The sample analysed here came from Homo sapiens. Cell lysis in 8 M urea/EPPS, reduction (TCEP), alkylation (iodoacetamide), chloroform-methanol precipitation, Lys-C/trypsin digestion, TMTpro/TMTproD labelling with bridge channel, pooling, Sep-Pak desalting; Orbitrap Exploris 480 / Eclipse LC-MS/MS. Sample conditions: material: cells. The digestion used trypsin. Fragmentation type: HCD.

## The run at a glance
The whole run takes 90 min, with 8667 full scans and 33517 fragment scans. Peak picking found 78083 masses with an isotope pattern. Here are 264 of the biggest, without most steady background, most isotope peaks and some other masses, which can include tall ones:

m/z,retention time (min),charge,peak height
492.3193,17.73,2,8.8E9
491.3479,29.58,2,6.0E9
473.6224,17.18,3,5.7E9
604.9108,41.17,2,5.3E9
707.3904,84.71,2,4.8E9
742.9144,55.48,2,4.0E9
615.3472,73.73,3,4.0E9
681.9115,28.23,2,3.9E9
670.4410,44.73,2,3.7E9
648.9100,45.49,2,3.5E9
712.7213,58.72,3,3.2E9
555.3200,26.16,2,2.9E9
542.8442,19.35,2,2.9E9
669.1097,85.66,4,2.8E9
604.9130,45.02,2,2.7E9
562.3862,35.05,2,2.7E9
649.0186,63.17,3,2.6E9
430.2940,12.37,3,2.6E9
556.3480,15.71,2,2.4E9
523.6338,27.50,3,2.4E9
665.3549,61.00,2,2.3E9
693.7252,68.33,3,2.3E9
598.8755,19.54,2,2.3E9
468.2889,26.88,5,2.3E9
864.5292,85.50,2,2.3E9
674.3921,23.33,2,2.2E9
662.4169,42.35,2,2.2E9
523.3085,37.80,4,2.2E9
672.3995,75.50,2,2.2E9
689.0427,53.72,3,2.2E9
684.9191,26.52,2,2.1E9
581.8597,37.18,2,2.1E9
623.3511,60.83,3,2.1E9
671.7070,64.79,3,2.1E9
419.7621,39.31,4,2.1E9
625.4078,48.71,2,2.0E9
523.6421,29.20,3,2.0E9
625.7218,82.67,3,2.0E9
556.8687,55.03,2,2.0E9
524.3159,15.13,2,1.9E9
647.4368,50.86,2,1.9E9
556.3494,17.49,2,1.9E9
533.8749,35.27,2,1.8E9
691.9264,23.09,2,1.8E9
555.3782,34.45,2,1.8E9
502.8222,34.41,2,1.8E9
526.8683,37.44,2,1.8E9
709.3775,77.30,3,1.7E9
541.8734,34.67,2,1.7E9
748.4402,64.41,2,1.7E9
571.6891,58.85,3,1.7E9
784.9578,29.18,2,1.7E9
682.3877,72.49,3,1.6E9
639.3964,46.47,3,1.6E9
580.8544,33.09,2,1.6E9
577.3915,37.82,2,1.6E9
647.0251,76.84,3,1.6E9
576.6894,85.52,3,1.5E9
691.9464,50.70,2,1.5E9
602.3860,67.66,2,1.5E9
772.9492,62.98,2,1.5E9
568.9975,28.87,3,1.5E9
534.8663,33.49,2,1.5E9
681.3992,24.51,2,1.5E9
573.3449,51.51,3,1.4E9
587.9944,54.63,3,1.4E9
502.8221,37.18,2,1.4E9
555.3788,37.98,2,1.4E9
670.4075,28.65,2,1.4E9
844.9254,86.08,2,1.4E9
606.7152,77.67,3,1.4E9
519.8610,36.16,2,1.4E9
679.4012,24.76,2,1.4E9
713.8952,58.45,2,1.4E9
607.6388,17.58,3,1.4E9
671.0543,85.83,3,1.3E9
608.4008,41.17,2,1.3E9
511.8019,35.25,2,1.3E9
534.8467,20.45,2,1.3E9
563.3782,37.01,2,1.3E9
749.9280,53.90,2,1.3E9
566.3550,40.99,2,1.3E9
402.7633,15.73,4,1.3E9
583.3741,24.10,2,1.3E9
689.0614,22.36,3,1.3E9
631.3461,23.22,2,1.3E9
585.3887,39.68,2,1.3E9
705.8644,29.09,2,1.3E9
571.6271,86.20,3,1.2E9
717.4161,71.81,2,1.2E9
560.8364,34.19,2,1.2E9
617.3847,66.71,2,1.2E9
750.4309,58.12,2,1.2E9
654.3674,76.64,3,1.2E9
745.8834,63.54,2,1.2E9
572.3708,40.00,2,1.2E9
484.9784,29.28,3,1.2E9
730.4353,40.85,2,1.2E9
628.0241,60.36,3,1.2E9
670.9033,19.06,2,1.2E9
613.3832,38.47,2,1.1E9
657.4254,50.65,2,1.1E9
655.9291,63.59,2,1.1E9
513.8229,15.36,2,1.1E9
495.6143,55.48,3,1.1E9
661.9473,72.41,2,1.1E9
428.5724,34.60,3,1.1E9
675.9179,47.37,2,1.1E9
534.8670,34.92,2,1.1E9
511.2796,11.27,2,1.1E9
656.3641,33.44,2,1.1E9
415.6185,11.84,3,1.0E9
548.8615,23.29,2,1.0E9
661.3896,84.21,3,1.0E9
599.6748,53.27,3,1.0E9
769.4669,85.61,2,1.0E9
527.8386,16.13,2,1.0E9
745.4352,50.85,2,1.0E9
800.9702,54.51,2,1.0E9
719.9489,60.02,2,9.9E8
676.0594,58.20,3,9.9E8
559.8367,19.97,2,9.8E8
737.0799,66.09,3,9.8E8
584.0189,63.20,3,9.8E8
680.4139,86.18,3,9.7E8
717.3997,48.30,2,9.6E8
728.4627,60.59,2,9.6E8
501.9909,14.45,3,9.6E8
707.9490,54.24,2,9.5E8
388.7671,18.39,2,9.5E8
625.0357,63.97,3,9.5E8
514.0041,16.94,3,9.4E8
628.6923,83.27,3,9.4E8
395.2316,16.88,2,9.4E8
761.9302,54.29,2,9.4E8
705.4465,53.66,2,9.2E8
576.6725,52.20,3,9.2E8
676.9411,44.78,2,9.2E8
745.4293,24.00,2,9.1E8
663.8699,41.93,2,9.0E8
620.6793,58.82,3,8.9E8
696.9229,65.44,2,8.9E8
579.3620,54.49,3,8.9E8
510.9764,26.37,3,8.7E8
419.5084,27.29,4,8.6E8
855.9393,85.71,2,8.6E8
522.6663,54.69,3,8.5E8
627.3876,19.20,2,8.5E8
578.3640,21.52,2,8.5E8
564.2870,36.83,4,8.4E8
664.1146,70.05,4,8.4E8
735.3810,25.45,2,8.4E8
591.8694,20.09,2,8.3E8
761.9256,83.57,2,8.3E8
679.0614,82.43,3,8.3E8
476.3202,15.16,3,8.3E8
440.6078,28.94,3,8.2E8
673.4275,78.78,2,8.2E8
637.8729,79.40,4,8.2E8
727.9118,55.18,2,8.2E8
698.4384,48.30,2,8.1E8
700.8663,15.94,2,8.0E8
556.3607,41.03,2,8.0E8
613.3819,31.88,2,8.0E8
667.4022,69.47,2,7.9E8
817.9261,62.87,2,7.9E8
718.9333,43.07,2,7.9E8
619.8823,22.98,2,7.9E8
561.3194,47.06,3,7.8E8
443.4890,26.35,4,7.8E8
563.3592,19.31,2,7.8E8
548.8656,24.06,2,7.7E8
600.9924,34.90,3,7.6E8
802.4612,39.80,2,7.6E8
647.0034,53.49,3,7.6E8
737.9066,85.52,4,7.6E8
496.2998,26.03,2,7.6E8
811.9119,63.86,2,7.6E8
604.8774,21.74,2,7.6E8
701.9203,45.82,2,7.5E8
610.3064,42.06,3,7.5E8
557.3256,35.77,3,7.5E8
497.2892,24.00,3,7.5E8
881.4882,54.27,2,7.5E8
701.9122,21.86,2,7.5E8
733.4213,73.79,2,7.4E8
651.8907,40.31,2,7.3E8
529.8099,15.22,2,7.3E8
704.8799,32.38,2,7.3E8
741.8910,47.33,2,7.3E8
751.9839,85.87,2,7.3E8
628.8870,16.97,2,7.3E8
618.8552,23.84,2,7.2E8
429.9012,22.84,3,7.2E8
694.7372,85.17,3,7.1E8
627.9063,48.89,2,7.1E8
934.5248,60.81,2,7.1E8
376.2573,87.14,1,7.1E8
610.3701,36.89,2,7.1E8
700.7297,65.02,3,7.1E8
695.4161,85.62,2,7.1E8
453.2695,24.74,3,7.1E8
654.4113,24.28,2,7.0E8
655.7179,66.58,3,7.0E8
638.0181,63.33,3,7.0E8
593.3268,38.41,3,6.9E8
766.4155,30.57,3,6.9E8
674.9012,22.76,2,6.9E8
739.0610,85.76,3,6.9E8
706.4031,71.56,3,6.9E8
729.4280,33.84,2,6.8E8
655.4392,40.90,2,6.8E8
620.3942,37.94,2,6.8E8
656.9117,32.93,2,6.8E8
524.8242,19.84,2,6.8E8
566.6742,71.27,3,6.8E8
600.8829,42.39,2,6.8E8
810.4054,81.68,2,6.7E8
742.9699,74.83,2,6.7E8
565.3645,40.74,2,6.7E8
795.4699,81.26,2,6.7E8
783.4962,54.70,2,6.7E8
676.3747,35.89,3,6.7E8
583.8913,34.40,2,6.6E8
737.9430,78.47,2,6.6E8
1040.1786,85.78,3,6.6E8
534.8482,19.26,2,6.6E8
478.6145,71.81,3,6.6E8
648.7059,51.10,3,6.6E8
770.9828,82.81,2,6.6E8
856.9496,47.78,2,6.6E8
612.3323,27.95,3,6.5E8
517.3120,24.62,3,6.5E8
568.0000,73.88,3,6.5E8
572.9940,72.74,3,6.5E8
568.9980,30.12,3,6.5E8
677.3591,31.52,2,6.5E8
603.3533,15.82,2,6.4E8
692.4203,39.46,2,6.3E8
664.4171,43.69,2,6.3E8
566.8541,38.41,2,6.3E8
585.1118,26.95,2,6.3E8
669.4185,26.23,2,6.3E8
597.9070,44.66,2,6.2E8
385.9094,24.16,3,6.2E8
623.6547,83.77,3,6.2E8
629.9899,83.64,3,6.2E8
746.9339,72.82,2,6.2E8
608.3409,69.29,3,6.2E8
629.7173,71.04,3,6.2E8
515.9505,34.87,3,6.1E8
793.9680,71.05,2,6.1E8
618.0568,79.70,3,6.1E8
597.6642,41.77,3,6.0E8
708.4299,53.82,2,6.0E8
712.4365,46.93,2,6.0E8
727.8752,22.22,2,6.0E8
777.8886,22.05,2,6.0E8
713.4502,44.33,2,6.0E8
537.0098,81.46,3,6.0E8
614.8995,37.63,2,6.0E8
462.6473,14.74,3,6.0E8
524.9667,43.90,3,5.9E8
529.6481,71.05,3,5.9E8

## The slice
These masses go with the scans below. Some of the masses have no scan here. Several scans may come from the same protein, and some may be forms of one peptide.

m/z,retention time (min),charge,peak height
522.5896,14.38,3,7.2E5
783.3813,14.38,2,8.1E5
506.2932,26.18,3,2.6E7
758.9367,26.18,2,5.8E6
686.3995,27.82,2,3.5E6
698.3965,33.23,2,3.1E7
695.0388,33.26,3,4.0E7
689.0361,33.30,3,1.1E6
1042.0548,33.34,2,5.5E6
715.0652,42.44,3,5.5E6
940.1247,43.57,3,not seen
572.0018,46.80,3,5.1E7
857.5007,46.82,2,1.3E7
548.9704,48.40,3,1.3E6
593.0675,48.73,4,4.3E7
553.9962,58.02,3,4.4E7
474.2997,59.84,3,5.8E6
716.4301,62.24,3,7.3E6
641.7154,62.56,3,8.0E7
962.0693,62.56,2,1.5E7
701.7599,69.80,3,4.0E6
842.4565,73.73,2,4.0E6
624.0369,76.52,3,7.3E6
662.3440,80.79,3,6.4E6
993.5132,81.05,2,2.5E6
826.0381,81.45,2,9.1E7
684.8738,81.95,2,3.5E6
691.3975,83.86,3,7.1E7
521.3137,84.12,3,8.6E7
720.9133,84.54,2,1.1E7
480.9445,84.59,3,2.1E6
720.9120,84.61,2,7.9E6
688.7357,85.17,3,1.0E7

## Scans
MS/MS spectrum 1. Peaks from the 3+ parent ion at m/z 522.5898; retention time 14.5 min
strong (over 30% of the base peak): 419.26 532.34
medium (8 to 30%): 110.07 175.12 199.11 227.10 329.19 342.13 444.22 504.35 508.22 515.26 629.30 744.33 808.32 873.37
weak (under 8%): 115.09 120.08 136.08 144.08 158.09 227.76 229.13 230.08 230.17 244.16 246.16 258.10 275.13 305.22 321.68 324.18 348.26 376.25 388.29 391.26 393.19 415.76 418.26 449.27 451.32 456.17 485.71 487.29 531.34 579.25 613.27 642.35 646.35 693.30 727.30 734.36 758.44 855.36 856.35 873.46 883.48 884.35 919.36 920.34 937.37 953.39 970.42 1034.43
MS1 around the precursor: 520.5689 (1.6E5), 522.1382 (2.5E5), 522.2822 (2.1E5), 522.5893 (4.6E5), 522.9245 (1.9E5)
Call: (tmtpro)-NIPEDNADM(ox)AR
Confidence in the match: very strong
Source protein: Bifunctional purine biosynthesis protein ATIC (ATIC, P31939)
Explained peaks: 158.09 [y1-NH3]; 175.12 [y1]; 199.11 [int(PE-CO)]; 227.10 [int(PE)]; 229.13 [y2-NH3]; 230.08 [int(DN)]; 246.16 [y2]; 305.22 [whole tag]; 329.19 [y3-CH4SO]; 342.13 [int(PED)]; 391.26 [a1]; 393.19 [y3]; 419.26 [b1]; 444.22 [y4-CH4SO]; 456.17 [int(PEDN)]; 504.35 [a2]; 508.22 [y4]; 515.26 [y5-CH4SO]; 532.34 [b2]; 579.25 [y5]; 629.30 [y6-CH4SO]; 693.30 [y6]; 744.33 [y7-CH4SO]; 758.44 [b4]; 808.32 [y7]; 873.37 [y8-CH4SO]; 873.46 [b5]; 919.36 [y8-H2O]; 920.34 [y8-NH3]; 937.37 [y8]; 970.42 [y9-CH4SO]; 1034.43 [y9]

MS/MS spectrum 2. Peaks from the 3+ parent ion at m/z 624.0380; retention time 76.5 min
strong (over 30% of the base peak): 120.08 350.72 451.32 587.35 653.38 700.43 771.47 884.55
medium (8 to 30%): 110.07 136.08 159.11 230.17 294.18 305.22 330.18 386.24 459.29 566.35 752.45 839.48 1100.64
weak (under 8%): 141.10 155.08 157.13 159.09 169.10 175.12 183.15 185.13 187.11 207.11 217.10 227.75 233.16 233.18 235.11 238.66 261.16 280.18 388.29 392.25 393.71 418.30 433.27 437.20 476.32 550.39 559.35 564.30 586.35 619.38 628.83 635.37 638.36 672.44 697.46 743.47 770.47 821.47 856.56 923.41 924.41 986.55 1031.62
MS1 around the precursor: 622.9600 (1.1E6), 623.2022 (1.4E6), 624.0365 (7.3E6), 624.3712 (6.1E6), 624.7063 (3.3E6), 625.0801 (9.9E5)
Call: (tmtpro)-PGQLALFSVSDK(tmtpro)
Confidence in the match: very strong
Source protein: Bifunctional purine biosynthesis protein ATIC (ATIC, P31939)
Explained peaks: 120.08 [immonium F]; 157.13 [int(LA-CO)]; 159.11 [int(SV-CO)]; 169.10 [int(SV-H2O)]; 185.13 [int(LA)]; 187.11 [int(SV)]; 207.11 [int(FS-CO)]; 217.10 [int(FS-H2O)]; 233.16 [int(LF-CO)]; 235.11 [int(FS)]; 261.16 [int(LF)]; 305.22 [whole tag]; 451.32 [y1]; 459.29 [b2]; 559.35 [a3]; 566.35 [y2]; 587.35 [b3]; 635.37 [y3-H2O]; 653.38 [y3]; 672.44 [a4]; 700.43 [b4]; 743.47 [a5]; 752.45 [y4]; 771.47 [b5]; 821.47 [y5-H2O]; 839.48 [y5]; 856.56 [a6]; 884.55 [b6]; 986.55 [y6]; 1031.62 [b7]; 1100.64 [b8-H2O]

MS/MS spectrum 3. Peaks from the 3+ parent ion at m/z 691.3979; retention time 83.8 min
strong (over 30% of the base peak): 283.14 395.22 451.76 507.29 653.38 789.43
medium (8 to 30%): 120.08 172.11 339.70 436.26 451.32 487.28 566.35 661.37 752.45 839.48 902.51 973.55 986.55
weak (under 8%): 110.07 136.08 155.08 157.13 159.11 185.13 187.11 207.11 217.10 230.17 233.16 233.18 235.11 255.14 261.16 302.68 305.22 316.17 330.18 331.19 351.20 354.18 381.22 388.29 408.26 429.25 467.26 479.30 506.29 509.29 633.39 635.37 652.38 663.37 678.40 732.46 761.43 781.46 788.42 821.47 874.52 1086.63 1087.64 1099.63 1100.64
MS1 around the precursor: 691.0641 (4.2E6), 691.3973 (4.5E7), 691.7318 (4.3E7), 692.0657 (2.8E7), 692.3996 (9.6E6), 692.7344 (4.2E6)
Against scan 2, the neutral mass is about 202.08 Da heavier. Recurring here: scan 2's y1, y2, y3, y4, y5 and y6. Moved by the same mass: that scan's b2 to 661.37 (b4 here), b3 to 789.43 (b5 here), b4 to 902.51 (b6 here), b5 to 973.55 (b7 here), b6 to 1086.63 (b8 here).
Call: (tmtpro)-MAPGQLALFSVSDK(tmtpro)
Confidence in the match: very strong
Source protein: Bifunctional purine biosynthesis protein ATIC (ATIC, P31939)
Explained peaks: 120.08 [immonium F]; 155.08 [int(PG)]; 157.13 [int(LA-CO)]; 159.11 [int(SV-CO)]; 185.13 [int(LA)]; 187.11 [int(SV)]; 207.11 [int(FS-CO)]; 217.10 [int(FS-H2O)]; 233.16 [int(LF-CO)]; 235.11 [int(FS)]; 261.16 [int(LF)]; 283.14 [int(PGQ)]; 305.22 [whole tag]; 354.18 [int(APGQ)]; 408.26 [a1]; 436.26 [b1]; 451.32 [y1]; 467.26 [int(PGQLA)]; 479.30 [a2]; 507.29 [b2]; 566.35 [y2]; 635.37 [y3-H2O]; 653.38 [y3]; 661.37 [b4]; 752.45 [y4]; 761.43 [a5]; 789.43 [b5]; 821.47 [y5-H2O]; 839.48 [y5]; 874.52 [a6]; 902.51 [b6]; 973.55 [b7]; 986.55 [y6]; 1086.63 [b8]; 1087.64 [b8 isotope]; 1099.63 [y7]; 1100.64 [y7 isotope]

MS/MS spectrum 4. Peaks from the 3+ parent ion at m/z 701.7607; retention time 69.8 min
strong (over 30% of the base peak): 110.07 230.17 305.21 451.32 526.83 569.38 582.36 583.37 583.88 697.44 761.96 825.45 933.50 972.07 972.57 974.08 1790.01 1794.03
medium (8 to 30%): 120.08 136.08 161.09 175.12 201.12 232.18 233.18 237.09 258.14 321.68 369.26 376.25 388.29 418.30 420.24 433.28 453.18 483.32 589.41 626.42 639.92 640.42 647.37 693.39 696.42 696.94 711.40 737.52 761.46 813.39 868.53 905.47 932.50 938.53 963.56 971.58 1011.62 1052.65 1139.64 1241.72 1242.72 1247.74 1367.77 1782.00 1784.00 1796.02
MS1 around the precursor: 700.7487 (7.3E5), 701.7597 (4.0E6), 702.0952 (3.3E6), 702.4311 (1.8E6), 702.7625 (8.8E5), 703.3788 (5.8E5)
Call: (tmtpro)-K(tmtpro)VESLLNEMK(tmtpro)
Confidence in the match: very strong
Source protein: Centromere protein F (CENPF, P49454)
Explained peaks: 305.21 [whole tag]; 369.26 [b1^2+]; 451.32 [y1]; 483.32 [b3^2+]; 526.83 [b4^2+]; 582.36 [y2]; 583.37 [b5^2+]; 583.88 [b5^2+ isotope]; 639.92 [b6^2+]; 640.42 [b6^2+ isotope]; 693.39 [y3-H2O]; 696.94 [b7^2+]; 697.44 [b7^2+ isotope]; 711.40 [y3]; 737.52 [b1]; 761.46 [b8^2+]; 761.96 [b8^2+ isotope]; 825.45 [y4]; 938.53 [y5]

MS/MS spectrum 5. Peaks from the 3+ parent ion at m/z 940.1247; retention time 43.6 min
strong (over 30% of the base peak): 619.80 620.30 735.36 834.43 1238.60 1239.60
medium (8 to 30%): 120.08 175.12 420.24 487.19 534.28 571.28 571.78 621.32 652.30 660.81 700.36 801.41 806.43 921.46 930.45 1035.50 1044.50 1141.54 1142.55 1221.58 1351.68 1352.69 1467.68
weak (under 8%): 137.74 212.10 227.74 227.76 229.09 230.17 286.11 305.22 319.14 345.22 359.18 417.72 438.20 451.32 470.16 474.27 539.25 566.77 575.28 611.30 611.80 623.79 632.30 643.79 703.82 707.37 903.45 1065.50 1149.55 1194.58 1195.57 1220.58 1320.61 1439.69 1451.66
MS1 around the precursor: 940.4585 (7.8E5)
Call: (tmtpro)-DNSNVSNNNGFIPPNETPEEAVR
Confidence in the match: very strong
Source protein: E3 ubiquitin-protein ligase RNF139 (RNF139, Q8WU17)
Explained peaks: 120.08 [immonium F]; 175.12 [y1]; 212.10 [int(PN)]; 229.09 [int(NN)]; 286.11 [int(NNG)]; 305.22 [whole tag]; 319.14 [int(NGF)]; 345.22 [y3]; 420.24 [b1]; 438.20 [int(PPNE)]; 474.27 [y4]; 534.28 [b2]; 539.25 [int(PPNET)]; 571.28 [y10^2+]; 571.78 [y10^2+ isotope]; 611.30 [y11-NH3^2+]; 611.80 [y11-NH3^2+ isotope]; 619.80 [y11^2+]; 620.30 [y11^2+ isotope]; 621.32 [b3]; 700.36 [y6]; 735.36 [b4]; 801.41 [y7]; 806.43 [a5]; 834.43 [b5]; 903.45 [b6-H2O]; 921.46 [b6]; 930.45 [y8]; 1035.50 [b7]; 1044.50 [y9]; 1141.54 [y10]; 1142.55 [y10 isotope]; 1149.55 [b8]; 1220.58 [y11-H2O]; 1221.58 [y11-NH3]; 1238.60 [y11]; 1239.60 [y11 isotope]; 1320.61 [b10]; 1351.68 [y12]; 1352.69 [y12 isotope]; 1439.69 [a11]; 1467.68 [b11]

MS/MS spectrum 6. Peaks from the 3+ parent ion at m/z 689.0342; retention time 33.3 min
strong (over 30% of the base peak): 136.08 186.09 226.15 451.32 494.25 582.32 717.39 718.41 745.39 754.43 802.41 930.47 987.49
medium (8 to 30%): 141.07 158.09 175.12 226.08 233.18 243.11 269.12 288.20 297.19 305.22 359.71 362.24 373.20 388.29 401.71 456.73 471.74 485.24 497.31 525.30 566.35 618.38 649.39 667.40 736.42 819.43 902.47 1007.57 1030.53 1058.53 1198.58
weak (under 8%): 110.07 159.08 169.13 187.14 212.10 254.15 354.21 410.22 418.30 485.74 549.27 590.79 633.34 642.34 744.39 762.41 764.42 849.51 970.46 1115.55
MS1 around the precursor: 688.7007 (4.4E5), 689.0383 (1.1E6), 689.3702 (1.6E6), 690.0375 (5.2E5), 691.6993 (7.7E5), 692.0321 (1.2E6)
Call: (tmtpro)-GYGYGQGAGT(-h2o)LSTDK(tmtpro)
Confidence in the match: moderate
Other possibilities: (tmtpro)-GYGYGQGAGTLS(-h2o)TDK(tmtpro) [very weak]
Localization is not certain.
Source protein: Cysteine and glycine-rich protein 1 (CSRP1, P21291)
Explained peaks (top candidate): 136.08 [immonium Y]; 141.07 [int(GT(-h2o))]; 158.09 [int(GQ-CO)]; 186.09 [int(GQ)]; 212.10 [int(AGT(-h2o))]; 243.11 [int(GQG)]; 254.15 [int(GT(-h2o)L)]; 269.12 [int(GAGT(-h2o))]; 305.22 [whole tag]; 362.24 [b1]; 451.32 [y1]; 497.31 [a2]; 525.30 [b2]; 566.35 [y2]; 582.32 [b3]; 649.39 [y3-H2O]; 667.40 [y3]; 717.39 [a4]; 736.42 [y4-H2O]; 745.39 [b4]; 754.43 [y4]; 802.41 [b5]; 849.51 [y5-H2O]; 902.47 [a6]; 930.47 [b6]; 970.46 [b7-NH3]; 987.49 [b7]; 1007.57 [y7]; 1030.53 [a8]; 1058.53 [b8]; 1115.55 [b9]; 1198.58 [b10]

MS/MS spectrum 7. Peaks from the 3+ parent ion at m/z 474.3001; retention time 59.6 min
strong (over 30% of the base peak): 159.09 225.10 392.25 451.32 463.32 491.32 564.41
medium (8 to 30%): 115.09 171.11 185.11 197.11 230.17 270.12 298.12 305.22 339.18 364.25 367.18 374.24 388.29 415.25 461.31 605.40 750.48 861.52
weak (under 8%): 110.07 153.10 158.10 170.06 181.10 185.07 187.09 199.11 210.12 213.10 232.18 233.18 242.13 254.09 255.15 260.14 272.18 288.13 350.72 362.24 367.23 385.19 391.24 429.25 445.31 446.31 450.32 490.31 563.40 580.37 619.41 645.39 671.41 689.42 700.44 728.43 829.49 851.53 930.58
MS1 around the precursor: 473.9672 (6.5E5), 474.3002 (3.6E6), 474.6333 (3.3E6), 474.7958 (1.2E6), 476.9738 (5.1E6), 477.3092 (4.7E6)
Call: (tmtpro)-SVPT(-h2o)WLK(tmtpro)
Confidence in the match: moderate
Source protein: Small ribosomal subunit protein uS15 (RPS13, P62277), if the peptide is right
Explained peaks: 153.10 [int(PT(-h2o)-CO)]; 159.09 [immonium W]; 181.10 [int(PT(-h2o))]; 242.13 [int(T(-h2o)W-CO)]; 270.12 [int(T(-h2o)W)]; 305.22 [whole tag]; 364.25 [a1]; 367.18 [int(PT(-h2o)W)]; 367.23 [y3-NH3^2+]; 392.25 [b1]; 451.32 [y1]; 463.32 [a2]; 491.32 [b2]; 564.41 [y2]; 671.41 [b4]; 750.48 [y3]; 930.58 [y5]

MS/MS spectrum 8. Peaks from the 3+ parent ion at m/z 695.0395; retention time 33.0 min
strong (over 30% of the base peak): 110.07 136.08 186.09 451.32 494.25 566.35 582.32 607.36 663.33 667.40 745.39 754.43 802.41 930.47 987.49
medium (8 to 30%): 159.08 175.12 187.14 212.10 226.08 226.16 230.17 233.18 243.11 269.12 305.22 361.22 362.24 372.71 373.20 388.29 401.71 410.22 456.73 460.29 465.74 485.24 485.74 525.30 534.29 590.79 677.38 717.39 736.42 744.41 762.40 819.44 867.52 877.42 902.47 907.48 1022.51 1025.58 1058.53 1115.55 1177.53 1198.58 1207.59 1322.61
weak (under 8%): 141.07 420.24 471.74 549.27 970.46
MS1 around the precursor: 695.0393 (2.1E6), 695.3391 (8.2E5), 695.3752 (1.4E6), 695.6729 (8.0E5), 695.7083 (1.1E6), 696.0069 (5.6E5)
Call: (tmtpro)-GYGYGQGAGTLSTDK(tmtpro)
Confidence in the match: very strong
Source protein: Cysteine and glycine-rich protein 1 (CSRP1, P21291)
Explained peaks: 136.08 [immonium Y]; 141.07 [int(GT-H2O)]; 159.08 [int(GT)]; 186.09 [int(GQ)]; 243.11 [int(GQG)]; 305.22 [whole tag]; 362.24 [b1]; 451.32 [y1]; 525.30 [b2]; 566.35 [y2]; 582.32 [b3]; 667.40 [y3]; 717.39 [a4]; 736.42 [y4-H2O]; 745.39 [b4]; 754.43 [y4]; 802.41 [b5]; 867.52 [y5]; 902.47 [a6]; 930.47 [b6]; 970.46 [b7-NH3]; 987.49 [b7]; 1025.58 [y7]; 1058.53 [b8]; 1115.55 [b9]; 1198.58 [b10-H2O]
Likely interfering peptide: (tmtpro)-DNEVDGQDYHFVVSR (3+, m/z 695.34): 175.12 [y1]; 361.22 [y3]; 460.29 [y4]; 534.29 [b2]; 607.36 [y5]; 663.33 [b3]; 744.41 [y6]; 762.40 [b4]; 877.42 [b5]; 907.48 [y7]; 1022.51 [y8]; 1177.53 [b8]; 1207.59 [y10]; 1322.61 [y11]

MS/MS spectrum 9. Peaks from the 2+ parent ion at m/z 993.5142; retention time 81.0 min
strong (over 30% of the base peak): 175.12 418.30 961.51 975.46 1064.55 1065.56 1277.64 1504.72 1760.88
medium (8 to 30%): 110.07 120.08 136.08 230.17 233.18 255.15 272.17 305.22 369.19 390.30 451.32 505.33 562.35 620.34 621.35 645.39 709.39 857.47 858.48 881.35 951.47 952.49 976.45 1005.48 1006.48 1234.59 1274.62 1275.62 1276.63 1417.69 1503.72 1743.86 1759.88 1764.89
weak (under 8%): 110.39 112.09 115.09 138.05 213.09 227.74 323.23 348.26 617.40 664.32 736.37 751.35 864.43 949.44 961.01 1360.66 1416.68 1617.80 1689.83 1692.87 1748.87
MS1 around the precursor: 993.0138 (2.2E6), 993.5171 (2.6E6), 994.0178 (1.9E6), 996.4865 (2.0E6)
Call: (tmtpro)-LSGM(ox)PDLSLSFMNPR selected as M+1
Confidence in the match: very strong
Source protein: AP-3 complex subunit mu-1 (AP3M1, Q9Y2T2)
Explained peaks: 112.09 [immonium R-NH3]; 120.08 [immonium F]; 175.12 [y1]; 255.15 [y2-NH3]; 272.17 [y2]; 305.22 [whole tag]; 369.19 [y3-NH3]; 390.30 [a1]; 418.30 [b1]; 505.33 [b2]; 562.35 [b3]; 645.39 [b4-CH4SO]; 664.32 [y5]; 709.39 [b4]; 751.35 [y6]; 857.47 [b6-CH4SO]; 858.48 [b6-CH4SO isotope]; 864.43 [y7]; 951.47 [y8]; 961.01 [parent-CH4SO^2+]; 961.51 [parent-CH4SO^2+ isotope]; 1064.55 [y9]; 1065.56 [y9 isotope]; 1276.63 [y11]; 1277.64 [y11 isotope]; 1503.72 [y14-CH4SO]; 1504.72 [y14-CH4SO isotope]

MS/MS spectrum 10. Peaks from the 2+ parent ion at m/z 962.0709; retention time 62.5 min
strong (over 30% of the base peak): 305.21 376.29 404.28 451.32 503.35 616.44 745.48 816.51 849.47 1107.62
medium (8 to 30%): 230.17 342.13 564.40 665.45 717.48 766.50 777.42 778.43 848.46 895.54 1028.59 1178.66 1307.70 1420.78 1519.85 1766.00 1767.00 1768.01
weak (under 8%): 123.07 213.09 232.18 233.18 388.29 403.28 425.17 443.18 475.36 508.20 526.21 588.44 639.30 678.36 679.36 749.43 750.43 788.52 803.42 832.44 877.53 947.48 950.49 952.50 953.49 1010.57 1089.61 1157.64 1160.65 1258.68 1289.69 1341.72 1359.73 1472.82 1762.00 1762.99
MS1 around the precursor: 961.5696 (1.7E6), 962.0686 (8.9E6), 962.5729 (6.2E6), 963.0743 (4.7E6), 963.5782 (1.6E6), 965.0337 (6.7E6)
Call: (tmtpro)-VVLEAPDETTLK(tmtpro)
Confidence in the match: very strong
Source protein: Putative peptidyl-tRNA hydrolase PTRHD1 (PTRHD1, Q6GMV3)
Explained peaks: 213.09 [int(PD)]; 305.21 [whole tag]; 342.13 [int(PDE)]; 376.29 [a1]; 404.28 [b1]; 443.18 [int(PDET)]; 451.32 [y1]; 475.36 [a2]; 503.35 [b2]; 564.40 [y2]; 588.44 [a3]; 616.44 [b3]; 665.45 [y3]; 717.48 [a4]; 745.48 [b4]; 766.50 [y4]; 788.52 [a5]; 816.51 [b5]; 877.53 [y5-H2O]; 895.54 [y5]; 1010.57 [y6]; 1028.59 [b7]; 1089.61 [y7-H2O]; 1107.62 [y7]; 1157.64 [b8]; 1160.65 [y8-H2O]; 1178.66 [y8]; 1258.68 [b9]; 1289.69 [y9-H2O]; 1307.70 [y9]; 1341.72 [b10-H2O]; 1359.73 [b10]; 1420.78 [y10]; 1472.82 [b11]; 1519.85 [y11]

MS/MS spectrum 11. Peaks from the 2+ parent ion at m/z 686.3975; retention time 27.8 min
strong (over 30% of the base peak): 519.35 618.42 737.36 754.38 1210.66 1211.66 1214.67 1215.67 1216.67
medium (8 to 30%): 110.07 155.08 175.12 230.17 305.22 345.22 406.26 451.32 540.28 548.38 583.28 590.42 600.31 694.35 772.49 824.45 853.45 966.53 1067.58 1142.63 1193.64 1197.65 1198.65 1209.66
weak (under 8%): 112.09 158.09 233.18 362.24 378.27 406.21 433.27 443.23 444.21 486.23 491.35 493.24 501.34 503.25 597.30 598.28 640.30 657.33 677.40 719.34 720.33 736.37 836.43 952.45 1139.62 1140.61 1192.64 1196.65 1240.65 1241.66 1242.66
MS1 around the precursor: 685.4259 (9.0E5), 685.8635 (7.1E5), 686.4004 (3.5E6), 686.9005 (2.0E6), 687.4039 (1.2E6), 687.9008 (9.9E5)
Call: (tmtpro)-TLVPGPPGSSR
Confidence in the match: very strong
Source protein: Peptidyl-prolyl cis-trans isomerase FKBP8 (FKBP8, Q14318)
Explained peaks: 112.09 [immonium R-NH3]; 155.08 [int(PG)]; 158.09 [y1-NH3]; 175.12 [y1]; 305.22 [whole tag]; 378.27 [a1]; 406.26 [b1]; 486.23 [y5-NH3]; 491.35 [a2]; 493.24 [int(PGPPGS)]; 501.34 [b2-H2O]; 503.25 [y5]; 519.35 [b2]; 583.28 [y6-NH3]; 590.42 [a3]; 600.31 [y6]; 618.42 [b3]; 640.30 [y7-NH3]; 657.33 [y7]; 677.40 [parent-H2O^2+]; 736.37 [y8-H2O]; 737.36 [y8-NH3]; 754.38 [y8]; 772.49 [b5]; 836.43 [y9-NH3]; 853.45 [y9]; 966.53 [y10]

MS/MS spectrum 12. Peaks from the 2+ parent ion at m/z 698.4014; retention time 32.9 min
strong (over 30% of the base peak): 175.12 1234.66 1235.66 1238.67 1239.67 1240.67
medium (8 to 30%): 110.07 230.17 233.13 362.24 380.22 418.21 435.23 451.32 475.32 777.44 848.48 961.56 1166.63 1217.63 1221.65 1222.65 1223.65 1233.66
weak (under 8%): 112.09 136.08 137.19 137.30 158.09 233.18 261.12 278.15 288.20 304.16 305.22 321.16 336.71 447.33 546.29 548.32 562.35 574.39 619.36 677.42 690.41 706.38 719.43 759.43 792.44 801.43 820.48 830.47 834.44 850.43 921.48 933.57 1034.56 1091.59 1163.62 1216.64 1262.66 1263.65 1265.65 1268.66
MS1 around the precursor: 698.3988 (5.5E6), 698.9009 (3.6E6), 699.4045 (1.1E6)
Call: (tmtpro)-GLSQSALPYR
Confidence in the match: very strong
Source protein: Small ribosomal subunit protein uS15 (RPS13, P62277)
Explained peaks: 112.09 [immonium R-NH3]; 136.08 [immonium Y]; 158.09 [y1-NH3]; 175.12 [y1]; 305.22 [whole tag]; 321.16 [y2-NH3]; 362.24 [b1]; 418.21 [y3-NH3]; 435.23 [y3]; 447.33 [a2]; 475.32 [b2]; 548.32 [y4]; 562.35 [b3]; 619.36 [y5]; 690.41 [b4]; 706.38 [y6]; 759.43 [b5-H2O]; 777.44 [b5]; 820.48 [a6]; 830.47 [b6-H2O]; 834.44 [y7]; 848.48 [b6]; 921.48 [y8]; 933.57 [a7]; 961.56 [b7]; 1034.56 [y9]

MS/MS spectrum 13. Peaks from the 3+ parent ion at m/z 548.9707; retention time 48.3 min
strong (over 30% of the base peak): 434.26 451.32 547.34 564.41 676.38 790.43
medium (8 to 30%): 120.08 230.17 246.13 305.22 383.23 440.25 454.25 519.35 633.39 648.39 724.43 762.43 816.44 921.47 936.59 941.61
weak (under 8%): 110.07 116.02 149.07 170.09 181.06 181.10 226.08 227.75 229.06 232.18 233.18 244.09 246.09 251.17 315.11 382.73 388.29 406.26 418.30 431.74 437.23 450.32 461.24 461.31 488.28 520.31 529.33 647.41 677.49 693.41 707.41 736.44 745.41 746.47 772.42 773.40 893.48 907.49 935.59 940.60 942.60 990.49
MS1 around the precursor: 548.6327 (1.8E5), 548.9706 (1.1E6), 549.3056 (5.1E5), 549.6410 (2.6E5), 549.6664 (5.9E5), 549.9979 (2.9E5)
Call: (tmtpro)-EIENMC(cam)LK(tmtpro)
Confidence in the match: very strong
Source protein: Centromere protein F (CENPF, P49454)
Explained peaks: 226.08 [int(EN-H2O)]; 244.09 [int(EN)]; 246.09 [int(NM)]; 305.22 [whole tag]; 406.26 [a1]; 434.26 [b1]; 451.32 [y1]; 519.35 [a2]; 529.33 [b2-H2O]; 547.34 [b2]; 564.41 [y2]; 648.39 [a3]; 676.38 [b3]; 707.41 [y3-NH3]; 724.43 [y3]; 762.43 [a4]; 772.42 [b4-H2O]; 773.40 [b4-NH3]; 790.43 [b4]; 893.48 [a5]; 921.47 [b5]

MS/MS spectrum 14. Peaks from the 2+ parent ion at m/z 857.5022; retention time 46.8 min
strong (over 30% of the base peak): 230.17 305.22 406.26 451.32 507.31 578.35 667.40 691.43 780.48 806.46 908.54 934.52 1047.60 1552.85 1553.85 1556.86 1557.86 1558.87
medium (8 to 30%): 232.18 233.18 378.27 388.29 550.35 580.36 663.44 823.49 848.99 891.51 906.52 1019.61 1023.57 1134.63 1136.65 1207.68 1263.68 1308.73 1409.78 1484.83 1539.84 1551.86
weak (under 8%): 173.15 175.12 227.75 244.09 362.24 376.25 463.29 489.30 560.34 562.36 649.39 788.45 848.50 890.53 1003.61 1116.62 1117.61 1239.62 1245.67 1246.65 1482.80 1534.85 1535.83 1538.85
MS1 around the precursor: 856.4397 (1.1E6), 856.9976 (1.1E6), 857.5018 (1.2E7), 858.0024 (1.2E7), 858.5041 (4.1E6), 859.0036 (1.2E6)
Call: (tmtpro)-TTALDQLSEK(tmtpro)
Confidence in the match: very strong
Source protein: Centromere protein F (CENPF, P49454)
Explained peaks: 244.09 [int(DQ)]; 305.22 [whole tag]; 378.27 [a1]; 406.26 [b1]; 451.32 [y1]; 489.30 [b2-H2O]; 507.31 [b2]; 550.35 [a3]; 560.34 [b3-H2O]; 562.36 [y2-H2O]; 578.35 [b3]; 580.36 [y2]; 649.39 [y3-H2O]; 663.44 [a4]; 667.40 [y3]; 691.43 [b4]; 780.48 [y4]; 788.45 [b5-H2O]; 806.46 [b5]; 848.50 [parent-H2O^2+]; 848.99 [parent-NH3^2+]; 890.53 [y5-H2O]; 891.51 [y5-NH3]; 906.52 [a6]; 908.54 [y5]; 934.52 [b6]; 1019.61 [a7]; 1023.57 [y6]; 1047.60 [b7]; 1116.62 [b8-H2O]; 1117.61 [b8-NH3]; 1134.63 [b8]; 1136.65 [y7]; 1207.68 [y8]; 1245.67 [b9-H2O]; 1246.65 [b9-NH3]; 1263.68 [b9]; 1308.73 [y9]

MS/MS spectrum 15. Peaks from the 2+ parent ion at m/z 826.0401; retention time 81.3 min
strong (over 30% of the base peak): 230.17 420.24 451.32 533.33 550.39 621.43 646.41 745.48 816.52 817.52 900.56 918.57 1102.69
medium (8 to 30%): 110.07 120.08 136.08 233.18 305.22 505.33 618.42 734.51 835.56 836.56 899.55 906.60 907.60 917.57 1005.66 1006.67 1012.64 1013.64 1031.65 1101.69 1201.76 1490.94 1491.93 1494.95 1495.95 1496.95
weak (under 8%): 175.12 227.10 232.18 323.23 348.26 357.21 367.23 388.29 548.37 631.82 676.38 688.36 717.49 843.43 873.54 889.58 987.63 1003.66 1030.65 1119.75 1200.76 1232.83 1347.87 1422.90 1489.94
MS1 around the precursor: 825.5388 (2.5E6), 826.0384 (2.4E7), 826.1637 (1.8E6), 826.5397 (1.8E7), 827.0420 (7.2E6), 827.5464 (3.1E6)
Call: (tmtpro)-DLIVATIAVK(tmtpro)
Confidence in the match: very strong
Source protein: Bifunctional purine biosynthesis protein ATIC (ATIC, P31939)
Explained peaks: 305.22 [whole tag]; 357.21 [int(ATIA)]; 420.24 [b1]; 451.32 [y1]; 505.33 [a2]; 533.33 [b2]; 550.39 [y2]; 618.42 [a3]; 621.43 [y3]; 646.41 [b3]; 717.49 [y4-NH3]; 734.51 [y4]; 745.48 [b4]; 816.52 [b5]; 817.52 [parent-NH3^2+]; 835.56 [y5]; 899.55 [b6-H2O]; 906.60 [y6]; 917.57 [b6]; 1005.66 [y7]; 1012.64 [b7-H2O]; 1030.65 [b7]; 1101.69 [b8]; 1200.76 [b9]

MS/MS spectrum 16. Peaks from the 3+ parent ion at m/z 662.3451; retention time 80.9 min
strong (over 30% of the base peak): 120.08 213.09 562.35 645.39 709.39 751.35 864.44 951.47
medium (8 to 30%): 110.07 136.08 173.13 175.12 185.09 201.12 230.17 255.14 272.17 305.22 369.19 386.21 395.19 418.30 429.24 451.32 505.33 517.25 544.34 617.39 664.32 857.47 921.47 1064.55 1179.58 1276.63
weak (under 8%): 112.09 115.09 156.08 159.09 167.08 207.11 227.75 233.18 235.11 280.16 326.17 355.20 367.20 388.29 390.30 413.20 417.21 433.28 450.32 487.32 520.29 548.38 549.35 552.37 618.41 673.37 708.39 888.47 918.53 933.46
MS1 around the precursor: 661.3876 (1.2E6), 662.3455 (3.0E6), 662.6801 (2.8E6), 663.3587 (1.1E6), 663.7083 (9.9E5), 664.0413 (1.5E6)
Call: (tmtpro)-LSGM(ox)PDLSLSFMNPR
Confidence in the match: very strong
Source protein: AP-3 complex subunit mu-1 (AP3M1, Q9Y2T2)
Explained peaks: 112.09 [immonium R-NH3]; 120.08 [immonium F]; 173.13 [int(LS-CO)]; 175.12 [y1]; 185.09 [int(PD-CO)]; 201.12 [int(LS)]; 207.11 [int(SF-CO)]; 213.09 [int(PD)]; 235.11 [int(SF)]; 255.14 [y2-NH3]; 272.17 [y2]; 305.22 [whole tag]; 326.17 [int(PDL)]; 369.19 [y3-NH3]; 386.21 [y3]; 390.30 [a1]; 413.20 [int(PDLS)]; 418.30 [b1]; 487.32 [b2-H2O]; 505.33 [b2]; 517.25 [y4]; 544.34 [b3-H2O]; 562.35 [b3]; 645.39 [b4-CH4SO]; 664.32 [y5]; 709.39 [b4]; 751.35 [y6]; 857.47 [b6-CH4SO]; 864.44 [y7]; 921.47 [b6]; 933.46 [y8-H2O]; 951.47 [y8]; 1064.55 [y9]; 1179.58 [y10]; 1276.63 [y11]

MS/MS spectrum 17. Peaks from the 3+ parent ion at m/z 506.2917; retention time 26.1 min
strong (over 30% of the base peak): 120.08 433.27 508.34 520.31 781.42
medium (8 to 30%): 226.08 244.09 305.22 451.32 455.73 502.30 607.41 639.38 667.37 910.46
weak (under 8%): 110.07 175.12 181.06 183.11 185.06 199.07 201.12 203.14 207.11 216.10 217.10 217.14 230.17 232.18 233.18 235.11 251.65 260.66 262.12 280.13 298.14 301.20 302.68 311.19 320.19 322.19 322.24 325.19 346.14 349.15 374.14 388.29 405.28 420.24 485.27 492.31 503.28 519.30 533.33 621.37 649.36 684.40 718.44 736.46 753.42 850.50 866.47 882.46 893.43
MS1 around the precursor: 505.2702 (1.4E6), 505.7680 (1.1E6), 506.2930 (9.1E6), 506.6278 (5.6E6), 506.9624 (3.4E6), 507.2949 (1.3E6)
Call: (tmtpro)-QSFNEVGK(tmtpro)
Confidence in the match: very strong
Source protein: Ras-related protein R-Ras (RRAS, P10301)
Explained peaks: 120.08 [immonium F]; 207.11 [int(SF-CO)]; 216.10 [int(NE-CO)]; 217.10 [int(SF-H2O)]; 226.08 [int(NE-H2O)]; 235.11 [int(SF)]; 244.09 [int(NE)]; 262.12 [int(FN)]; 305.22 [whole tag]; 349.15 [int(SFN)]; 405.28 [a1]; 433.27 [b1]; 451.32 [y1]; 492.31 [a2]; 502.30 [b2-H2O]; 503.28 [b2-NH3]; 508.34 [y2]; 520.31 [b2]; 607.41 [y3]; 639.38 [a3]; 649.36 [b3-H2O]; 667.37 [b3]; 718.44 [y4-H2O]; 753.42 [a4]; 781.42 [b4]; 850.50 [y5]; 882.46 [a5]; 893.43 [b5-NH3]; 910.46 [b5]

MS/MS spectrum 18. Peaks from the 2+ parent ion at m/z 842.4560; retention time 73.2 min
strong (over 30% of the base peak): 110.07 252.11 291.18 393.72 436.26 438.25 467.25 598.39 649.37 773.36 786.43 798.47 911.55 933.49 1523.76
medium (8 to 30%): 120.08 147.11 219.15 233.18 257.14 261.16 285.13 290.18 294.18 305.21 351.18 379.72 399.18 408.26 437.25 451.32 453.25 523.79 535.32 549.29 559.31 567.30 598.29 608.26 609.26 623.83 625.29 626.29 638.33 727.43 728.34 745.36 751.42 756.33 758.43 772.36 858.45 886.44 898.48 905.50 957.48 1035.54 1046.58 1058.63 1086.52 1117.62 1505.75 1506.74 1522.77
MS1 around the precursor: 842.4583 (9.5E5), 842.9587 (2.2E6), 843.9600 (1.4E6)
Call: unknown

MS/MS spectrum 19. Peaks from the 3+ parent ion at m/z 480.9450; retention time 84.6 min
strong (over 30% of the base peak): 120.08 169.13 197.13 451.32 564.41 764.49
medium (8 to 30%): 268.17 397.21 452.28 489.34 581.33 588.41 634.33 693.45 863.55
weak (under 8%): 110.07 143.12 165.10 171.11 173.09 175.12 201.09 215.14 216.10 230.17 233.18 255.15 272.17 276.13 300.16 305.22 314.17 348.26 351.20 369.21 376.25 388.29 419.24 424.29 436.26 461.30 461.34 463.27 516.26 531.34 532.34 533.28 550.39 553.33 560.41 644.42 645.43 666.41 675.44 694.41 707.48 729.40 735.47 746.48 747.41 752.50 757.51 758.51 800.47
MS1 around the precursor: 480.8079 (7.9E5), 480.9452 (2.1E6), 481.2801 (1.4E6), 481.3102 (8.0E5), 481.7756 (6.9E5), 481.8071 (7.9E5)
Call: (tmtpro)-FELLTNFPR
Confidence in the match: very strong
Source protein: UBX domain-containing protein 7 (UBXN7, O94888)
Explained peaks: 120.08 [immonium F]; 175.12 [y1]; 255.15 [y2-NH3]; 272.17 [y2]; 305.22 [whole tag]; 419.24 [y3]; 424.29 [a1]; 452.28 [b1]; 516.26 [y4-NH3]; 533.28 [y4]; 553.33 [a2]; 581.33 [b2]; 634.33 [y5]; 666.41 [a3]; 694.41 [b3]; 729.40 [y6-H2O]; 747.41 [y6]

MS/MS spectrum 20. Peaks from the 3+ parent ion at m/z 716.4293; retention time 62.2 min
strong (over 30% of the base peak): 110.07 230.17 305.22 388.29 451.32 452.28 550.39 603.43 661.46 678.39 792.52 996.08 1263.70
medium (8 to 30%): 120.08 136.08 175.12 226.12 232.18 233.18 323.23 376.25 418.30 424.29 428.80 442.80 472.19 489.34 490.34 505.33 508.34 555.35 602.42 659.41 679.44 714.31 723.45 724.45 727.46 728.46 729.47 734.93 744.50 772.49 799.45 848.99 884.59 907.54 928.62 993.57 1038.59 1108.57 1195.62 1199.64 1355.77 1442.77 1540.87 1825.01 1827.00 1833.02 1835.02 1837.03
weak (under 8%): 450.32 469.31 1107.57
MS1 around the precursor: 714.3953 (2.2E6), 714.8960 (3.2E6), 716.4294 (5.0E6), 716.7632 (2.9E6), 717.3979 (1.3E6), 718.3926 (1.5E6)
Call: (tmtpro)-FK(tmtpro)PQMDLEVK(tmtpro)
Confidence in the match: very strong
Source protein: Centromere protein F (CENPF, P49454)
Explained peaks: 120.08 [immonium F]; 305.22 [whole tag]; 424.29 [a1]; 442.80 [b2^2+]; 451.32 [y1]; 452.28 [b1]; 472.19 [int(PQMD)]; 550.39 [y2]; 555.35 [b4^2+]; 678.39 [b6^2+]; 679.44 [y3]; 714.31 [int(PQMDLE)]; 734.93 [b7^2+]; 792.52 [y4]; 799.45 [b8^2+]; 884.59 [b2]; 907.54 [y5]; 1038.59 [y6]; 1263.70 [y8]; 1355.77 [b6]

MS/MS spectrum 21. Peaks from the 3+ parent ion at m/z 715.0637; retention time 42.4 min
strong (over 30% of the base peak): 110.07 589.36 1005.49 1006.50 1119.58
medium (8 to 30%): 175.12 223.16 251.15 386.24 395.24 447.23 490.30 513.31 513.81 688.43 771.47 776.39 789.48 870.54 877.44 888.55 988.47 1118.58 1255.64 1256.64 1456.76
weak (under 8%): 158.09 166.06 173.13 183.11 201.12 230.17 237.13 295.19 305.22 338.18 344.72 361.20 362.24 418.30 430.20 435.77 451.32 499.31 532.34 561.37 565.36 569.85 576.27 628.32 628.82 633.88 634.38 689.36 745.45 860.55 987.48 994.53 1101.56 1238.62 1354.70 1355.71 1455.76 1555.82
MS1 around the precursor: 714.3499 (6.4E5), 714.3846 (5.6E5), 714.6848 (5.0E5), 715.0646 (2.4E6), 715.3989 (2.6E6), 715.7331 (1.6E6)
Call: (tmtpro)-GQVVTVHLQTSLENGTR
Confidence in the match: very strong
Source protein: Peptidyl-prolyl cis-trans isomerase FKBP8 (FKBP8, Q14318)
Explained peaks: 110.07 [immonium H]; 158.09 [y1-NH3]; 173.13 [int(VT-CO)]; 175.12 [y1]; 183.11 [int(VT-H2O)]; 201.12 [int(VT)]; 223.16 [int(HL-CO)]; 237.13 [int(VH)]; 251.15 [int(HL)]; 305.22 [whole tag]; 338.18 [int(TVH)]; 362.24 [b1]; 430.20 [y4-NH3]; 447.23 [y4]; 490.30 [b2]; 513.31 [b7^2+]; 513.81 [b7^2+ isotope]; 561.37 [a3]; 569.85 [b8^2+]; 576.27 [y5]; 589.36 [b3]; 628.32 [y11^2+]; 628.82 [y11^2+ isotope]; 633.88 [b9^2+]; 688.43 [b4]; 689.36 [y6]; 771.47 [b5-H2O]; 776.39 [y7]; 789.48 [b5]; 860.55 [a6]; 870.54 [b6-H2O]; 877.44 [y8]; 888.55 [b6]; 987.48 [y9-H2O]; 988.47 [y9-NH3]; 1005.49 [y9]; 1006.50 [y9 isotope]; 1101.56 [y10-NH3]; 1118.58 [y10]; 1119.58 [y10 isotope]; 1238.62 [y11-NH3]; 1255.64 [y11]; 1354.70 [y12]; 1455.76 [y13]

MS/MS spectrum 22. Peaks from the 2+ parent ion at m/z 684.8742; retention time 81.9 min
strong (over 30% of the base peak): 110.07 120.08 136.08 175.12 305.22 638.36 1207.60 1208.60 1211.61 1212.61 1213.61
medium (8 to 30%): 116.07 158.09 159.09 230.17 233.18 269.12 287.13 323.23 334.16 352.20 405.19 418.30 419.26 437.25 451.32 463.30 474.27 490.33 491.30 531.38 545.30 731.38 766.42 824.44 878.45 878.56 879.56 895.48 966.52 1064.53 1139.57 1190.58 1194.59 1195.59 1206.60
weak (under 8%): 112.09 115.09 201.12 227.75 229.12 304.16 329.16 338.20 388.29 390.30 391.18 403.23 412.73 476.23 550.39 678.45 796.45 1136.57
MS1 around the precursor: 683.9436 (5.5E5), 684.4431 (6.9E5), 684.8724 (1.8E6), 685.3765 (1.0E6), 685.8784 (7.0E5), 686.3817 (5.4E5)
Call: (tmtpro)-WFWAAVER
Confidence in the match: very strong
Source protein: E3 ubiquitin-protein ligase HECW2 (HECW2, Q9P2P5) (or a close relative)
Explained peaks: 112.09 [immonium R-NH3]; 120.08 [immonium F]; 158.09 [y1-NH3]; 159.09 [immonium W]; 175.12 [y1]; 287.13 [y2-NH3]; 304.16 [y2]; 305.22 [whole tag]; 329.16 [int(WAA)]; 403.23 [y3]; 405.19 [int(FWA)]; 463.30 [a1]; 474.27 [y4]; 476.23 [int(FWAA)]; 491.30 [b1]; 545.30 [y5]; 638.36 [b2]; 731.38 [y6]; 796.45 [a3]; 824.44 [b3]; 878.45 [y7]; 895.48 [b4]; 966.52 [b5]

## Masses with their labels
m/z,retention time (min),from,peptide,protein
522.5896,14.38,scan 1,(tmtpro)-NIPEDNADM(ox)AR,ATIC
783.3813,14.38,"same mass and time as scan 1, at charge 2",(tmtpro)-NIPEDNADM(ox)AR,ATIC
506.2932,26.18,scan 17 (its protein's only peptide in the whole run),(tmtpro)-QSFNEVGK(tmtpro),RRAS (rests on one peptide)
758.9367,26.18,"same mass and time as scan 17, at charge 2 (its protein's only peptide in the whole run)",(tmtpro)-QSFNEVGK(tmtpro),RRAS (rests on one peptide)
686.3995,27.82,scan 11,(tmtpro)-TLVPGPPGSSR,FKBP8
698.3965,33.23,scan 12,(tmtpro)-GLSQSALPYR,RPS13
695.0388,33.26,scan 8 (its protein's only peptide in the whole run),(tmtpro)-GYGYGQGAGTLSTDK(tmtpro),CSRP1 (rests on one peptide)
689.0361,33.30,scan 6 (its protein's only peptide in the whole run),(tmtpro)-GYGYGQGAGT(-h2o)LSTDK(tmtpro) (site uncertain),CSRP1 (rests on one peptide)
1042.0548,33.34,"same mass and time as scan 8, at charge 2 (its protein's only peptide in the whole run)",(tmtpro)-GYGYGQGAGTLSTDK(tmtpro),CSRP1 (rests on one peptide)
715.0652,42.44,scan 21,(tmtpro)-GQVVTVHLQTSLENGTR,FKBP8
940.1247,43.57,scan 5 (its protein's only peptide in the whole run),(tmtpro)-DNSNVSNNNGFIPPNETPEEAVR,RNF139 (rests on one peptide)
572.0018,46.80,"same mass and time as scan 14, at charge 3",(tmtpro)-TTALDQLSEK(tmtpro),CENPF
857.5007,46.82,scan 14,(tmtpro)-TTALDQLSEK(tmtpro),CENPF
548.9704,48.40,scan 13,(tmtpro)-EIENMC(cam)LK(tmtpro),CENPF
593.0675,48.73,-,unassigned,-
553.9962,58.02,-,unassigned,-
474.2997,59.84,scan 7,(tmtpro)-SVPT(-h2o)WLK(tmtpro) (uncertain),"RPS13, if the peptide is right"
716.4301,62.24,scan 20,(tmtpro)-FK(tmtpro)PQMDLEVK(tmtpro),CENPF
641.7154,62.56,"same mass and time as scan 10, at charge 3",(tmtpro)-VVLEAPDETTLK(tmtpro),PTRHD1
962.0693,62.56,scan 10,(tmtpro)-VVLEAPDETTLK(tmtpro),PTRHD1
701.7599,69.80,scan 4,(tmtpro)-K(tmtpro)VESLLNEMK(tmtpro),CENPF
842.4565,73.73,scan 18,unassigned,-
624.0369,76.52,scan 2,(tmtpro)-PGQLALFSVSDK(tmtpro),ATIC
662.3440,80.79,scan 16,(tmtpro)-LSGM(ox)PDLSLSFMNPR,AP3M1
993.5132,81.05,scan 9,(tmtpro)-LSGM(ox)PDLSLSFMNPR selected as M+1,AP3M1
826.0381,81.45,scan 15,(tmtpro)-DLIVATIAVK(tmtpro),ATIC
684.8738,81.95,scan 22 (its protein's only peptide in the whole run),(tmtpro)-WFWAAVER,HECW2 (or a close relative) (rests on one peptide)
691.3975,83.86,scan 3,(tmtpro)-MAPGQLALFSVSDK(tmtpro),ATIC
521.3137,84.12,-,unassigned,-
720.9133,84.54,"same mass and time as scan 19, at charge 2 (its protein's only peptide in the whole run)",(tmtpro)-FELLTNFPR,UBXN7 (rests on one peptide)
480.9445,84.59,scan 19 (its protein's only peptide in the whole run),(tmtpro)-FELLTNFPR,UBXN7 (rests on one peptide)
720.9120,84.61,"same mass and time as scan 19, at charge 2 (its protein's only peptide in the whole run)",(tmtpro)-FELLTNFPR,UBXN7 (rests on one peptide)
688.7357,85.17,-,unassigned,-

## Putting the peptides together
- Scans 1, 2, 3 and 15: 4 peptides of Bifunctional purine biosynthesis protein ATIC (ATIC, P31939). These scans cover residues 1-14, 80-90 and 417-426 of its 592 residues.
- Scans 4, 13, 14 and 20: 4 peptides of Centromere protein F (CENPF, P49454). These scans cover residues 717-724, 1190-1199, 1796-1805 and 1974-1983 of its 3114 residues.
- Scans 11 and 21: 2 peptides of Peptidyl-prolyl cis-trans isomerase FKBP8 (FKBP8, Q14318). These scans cover residues 106-116 and 120-136 of its 412 residues.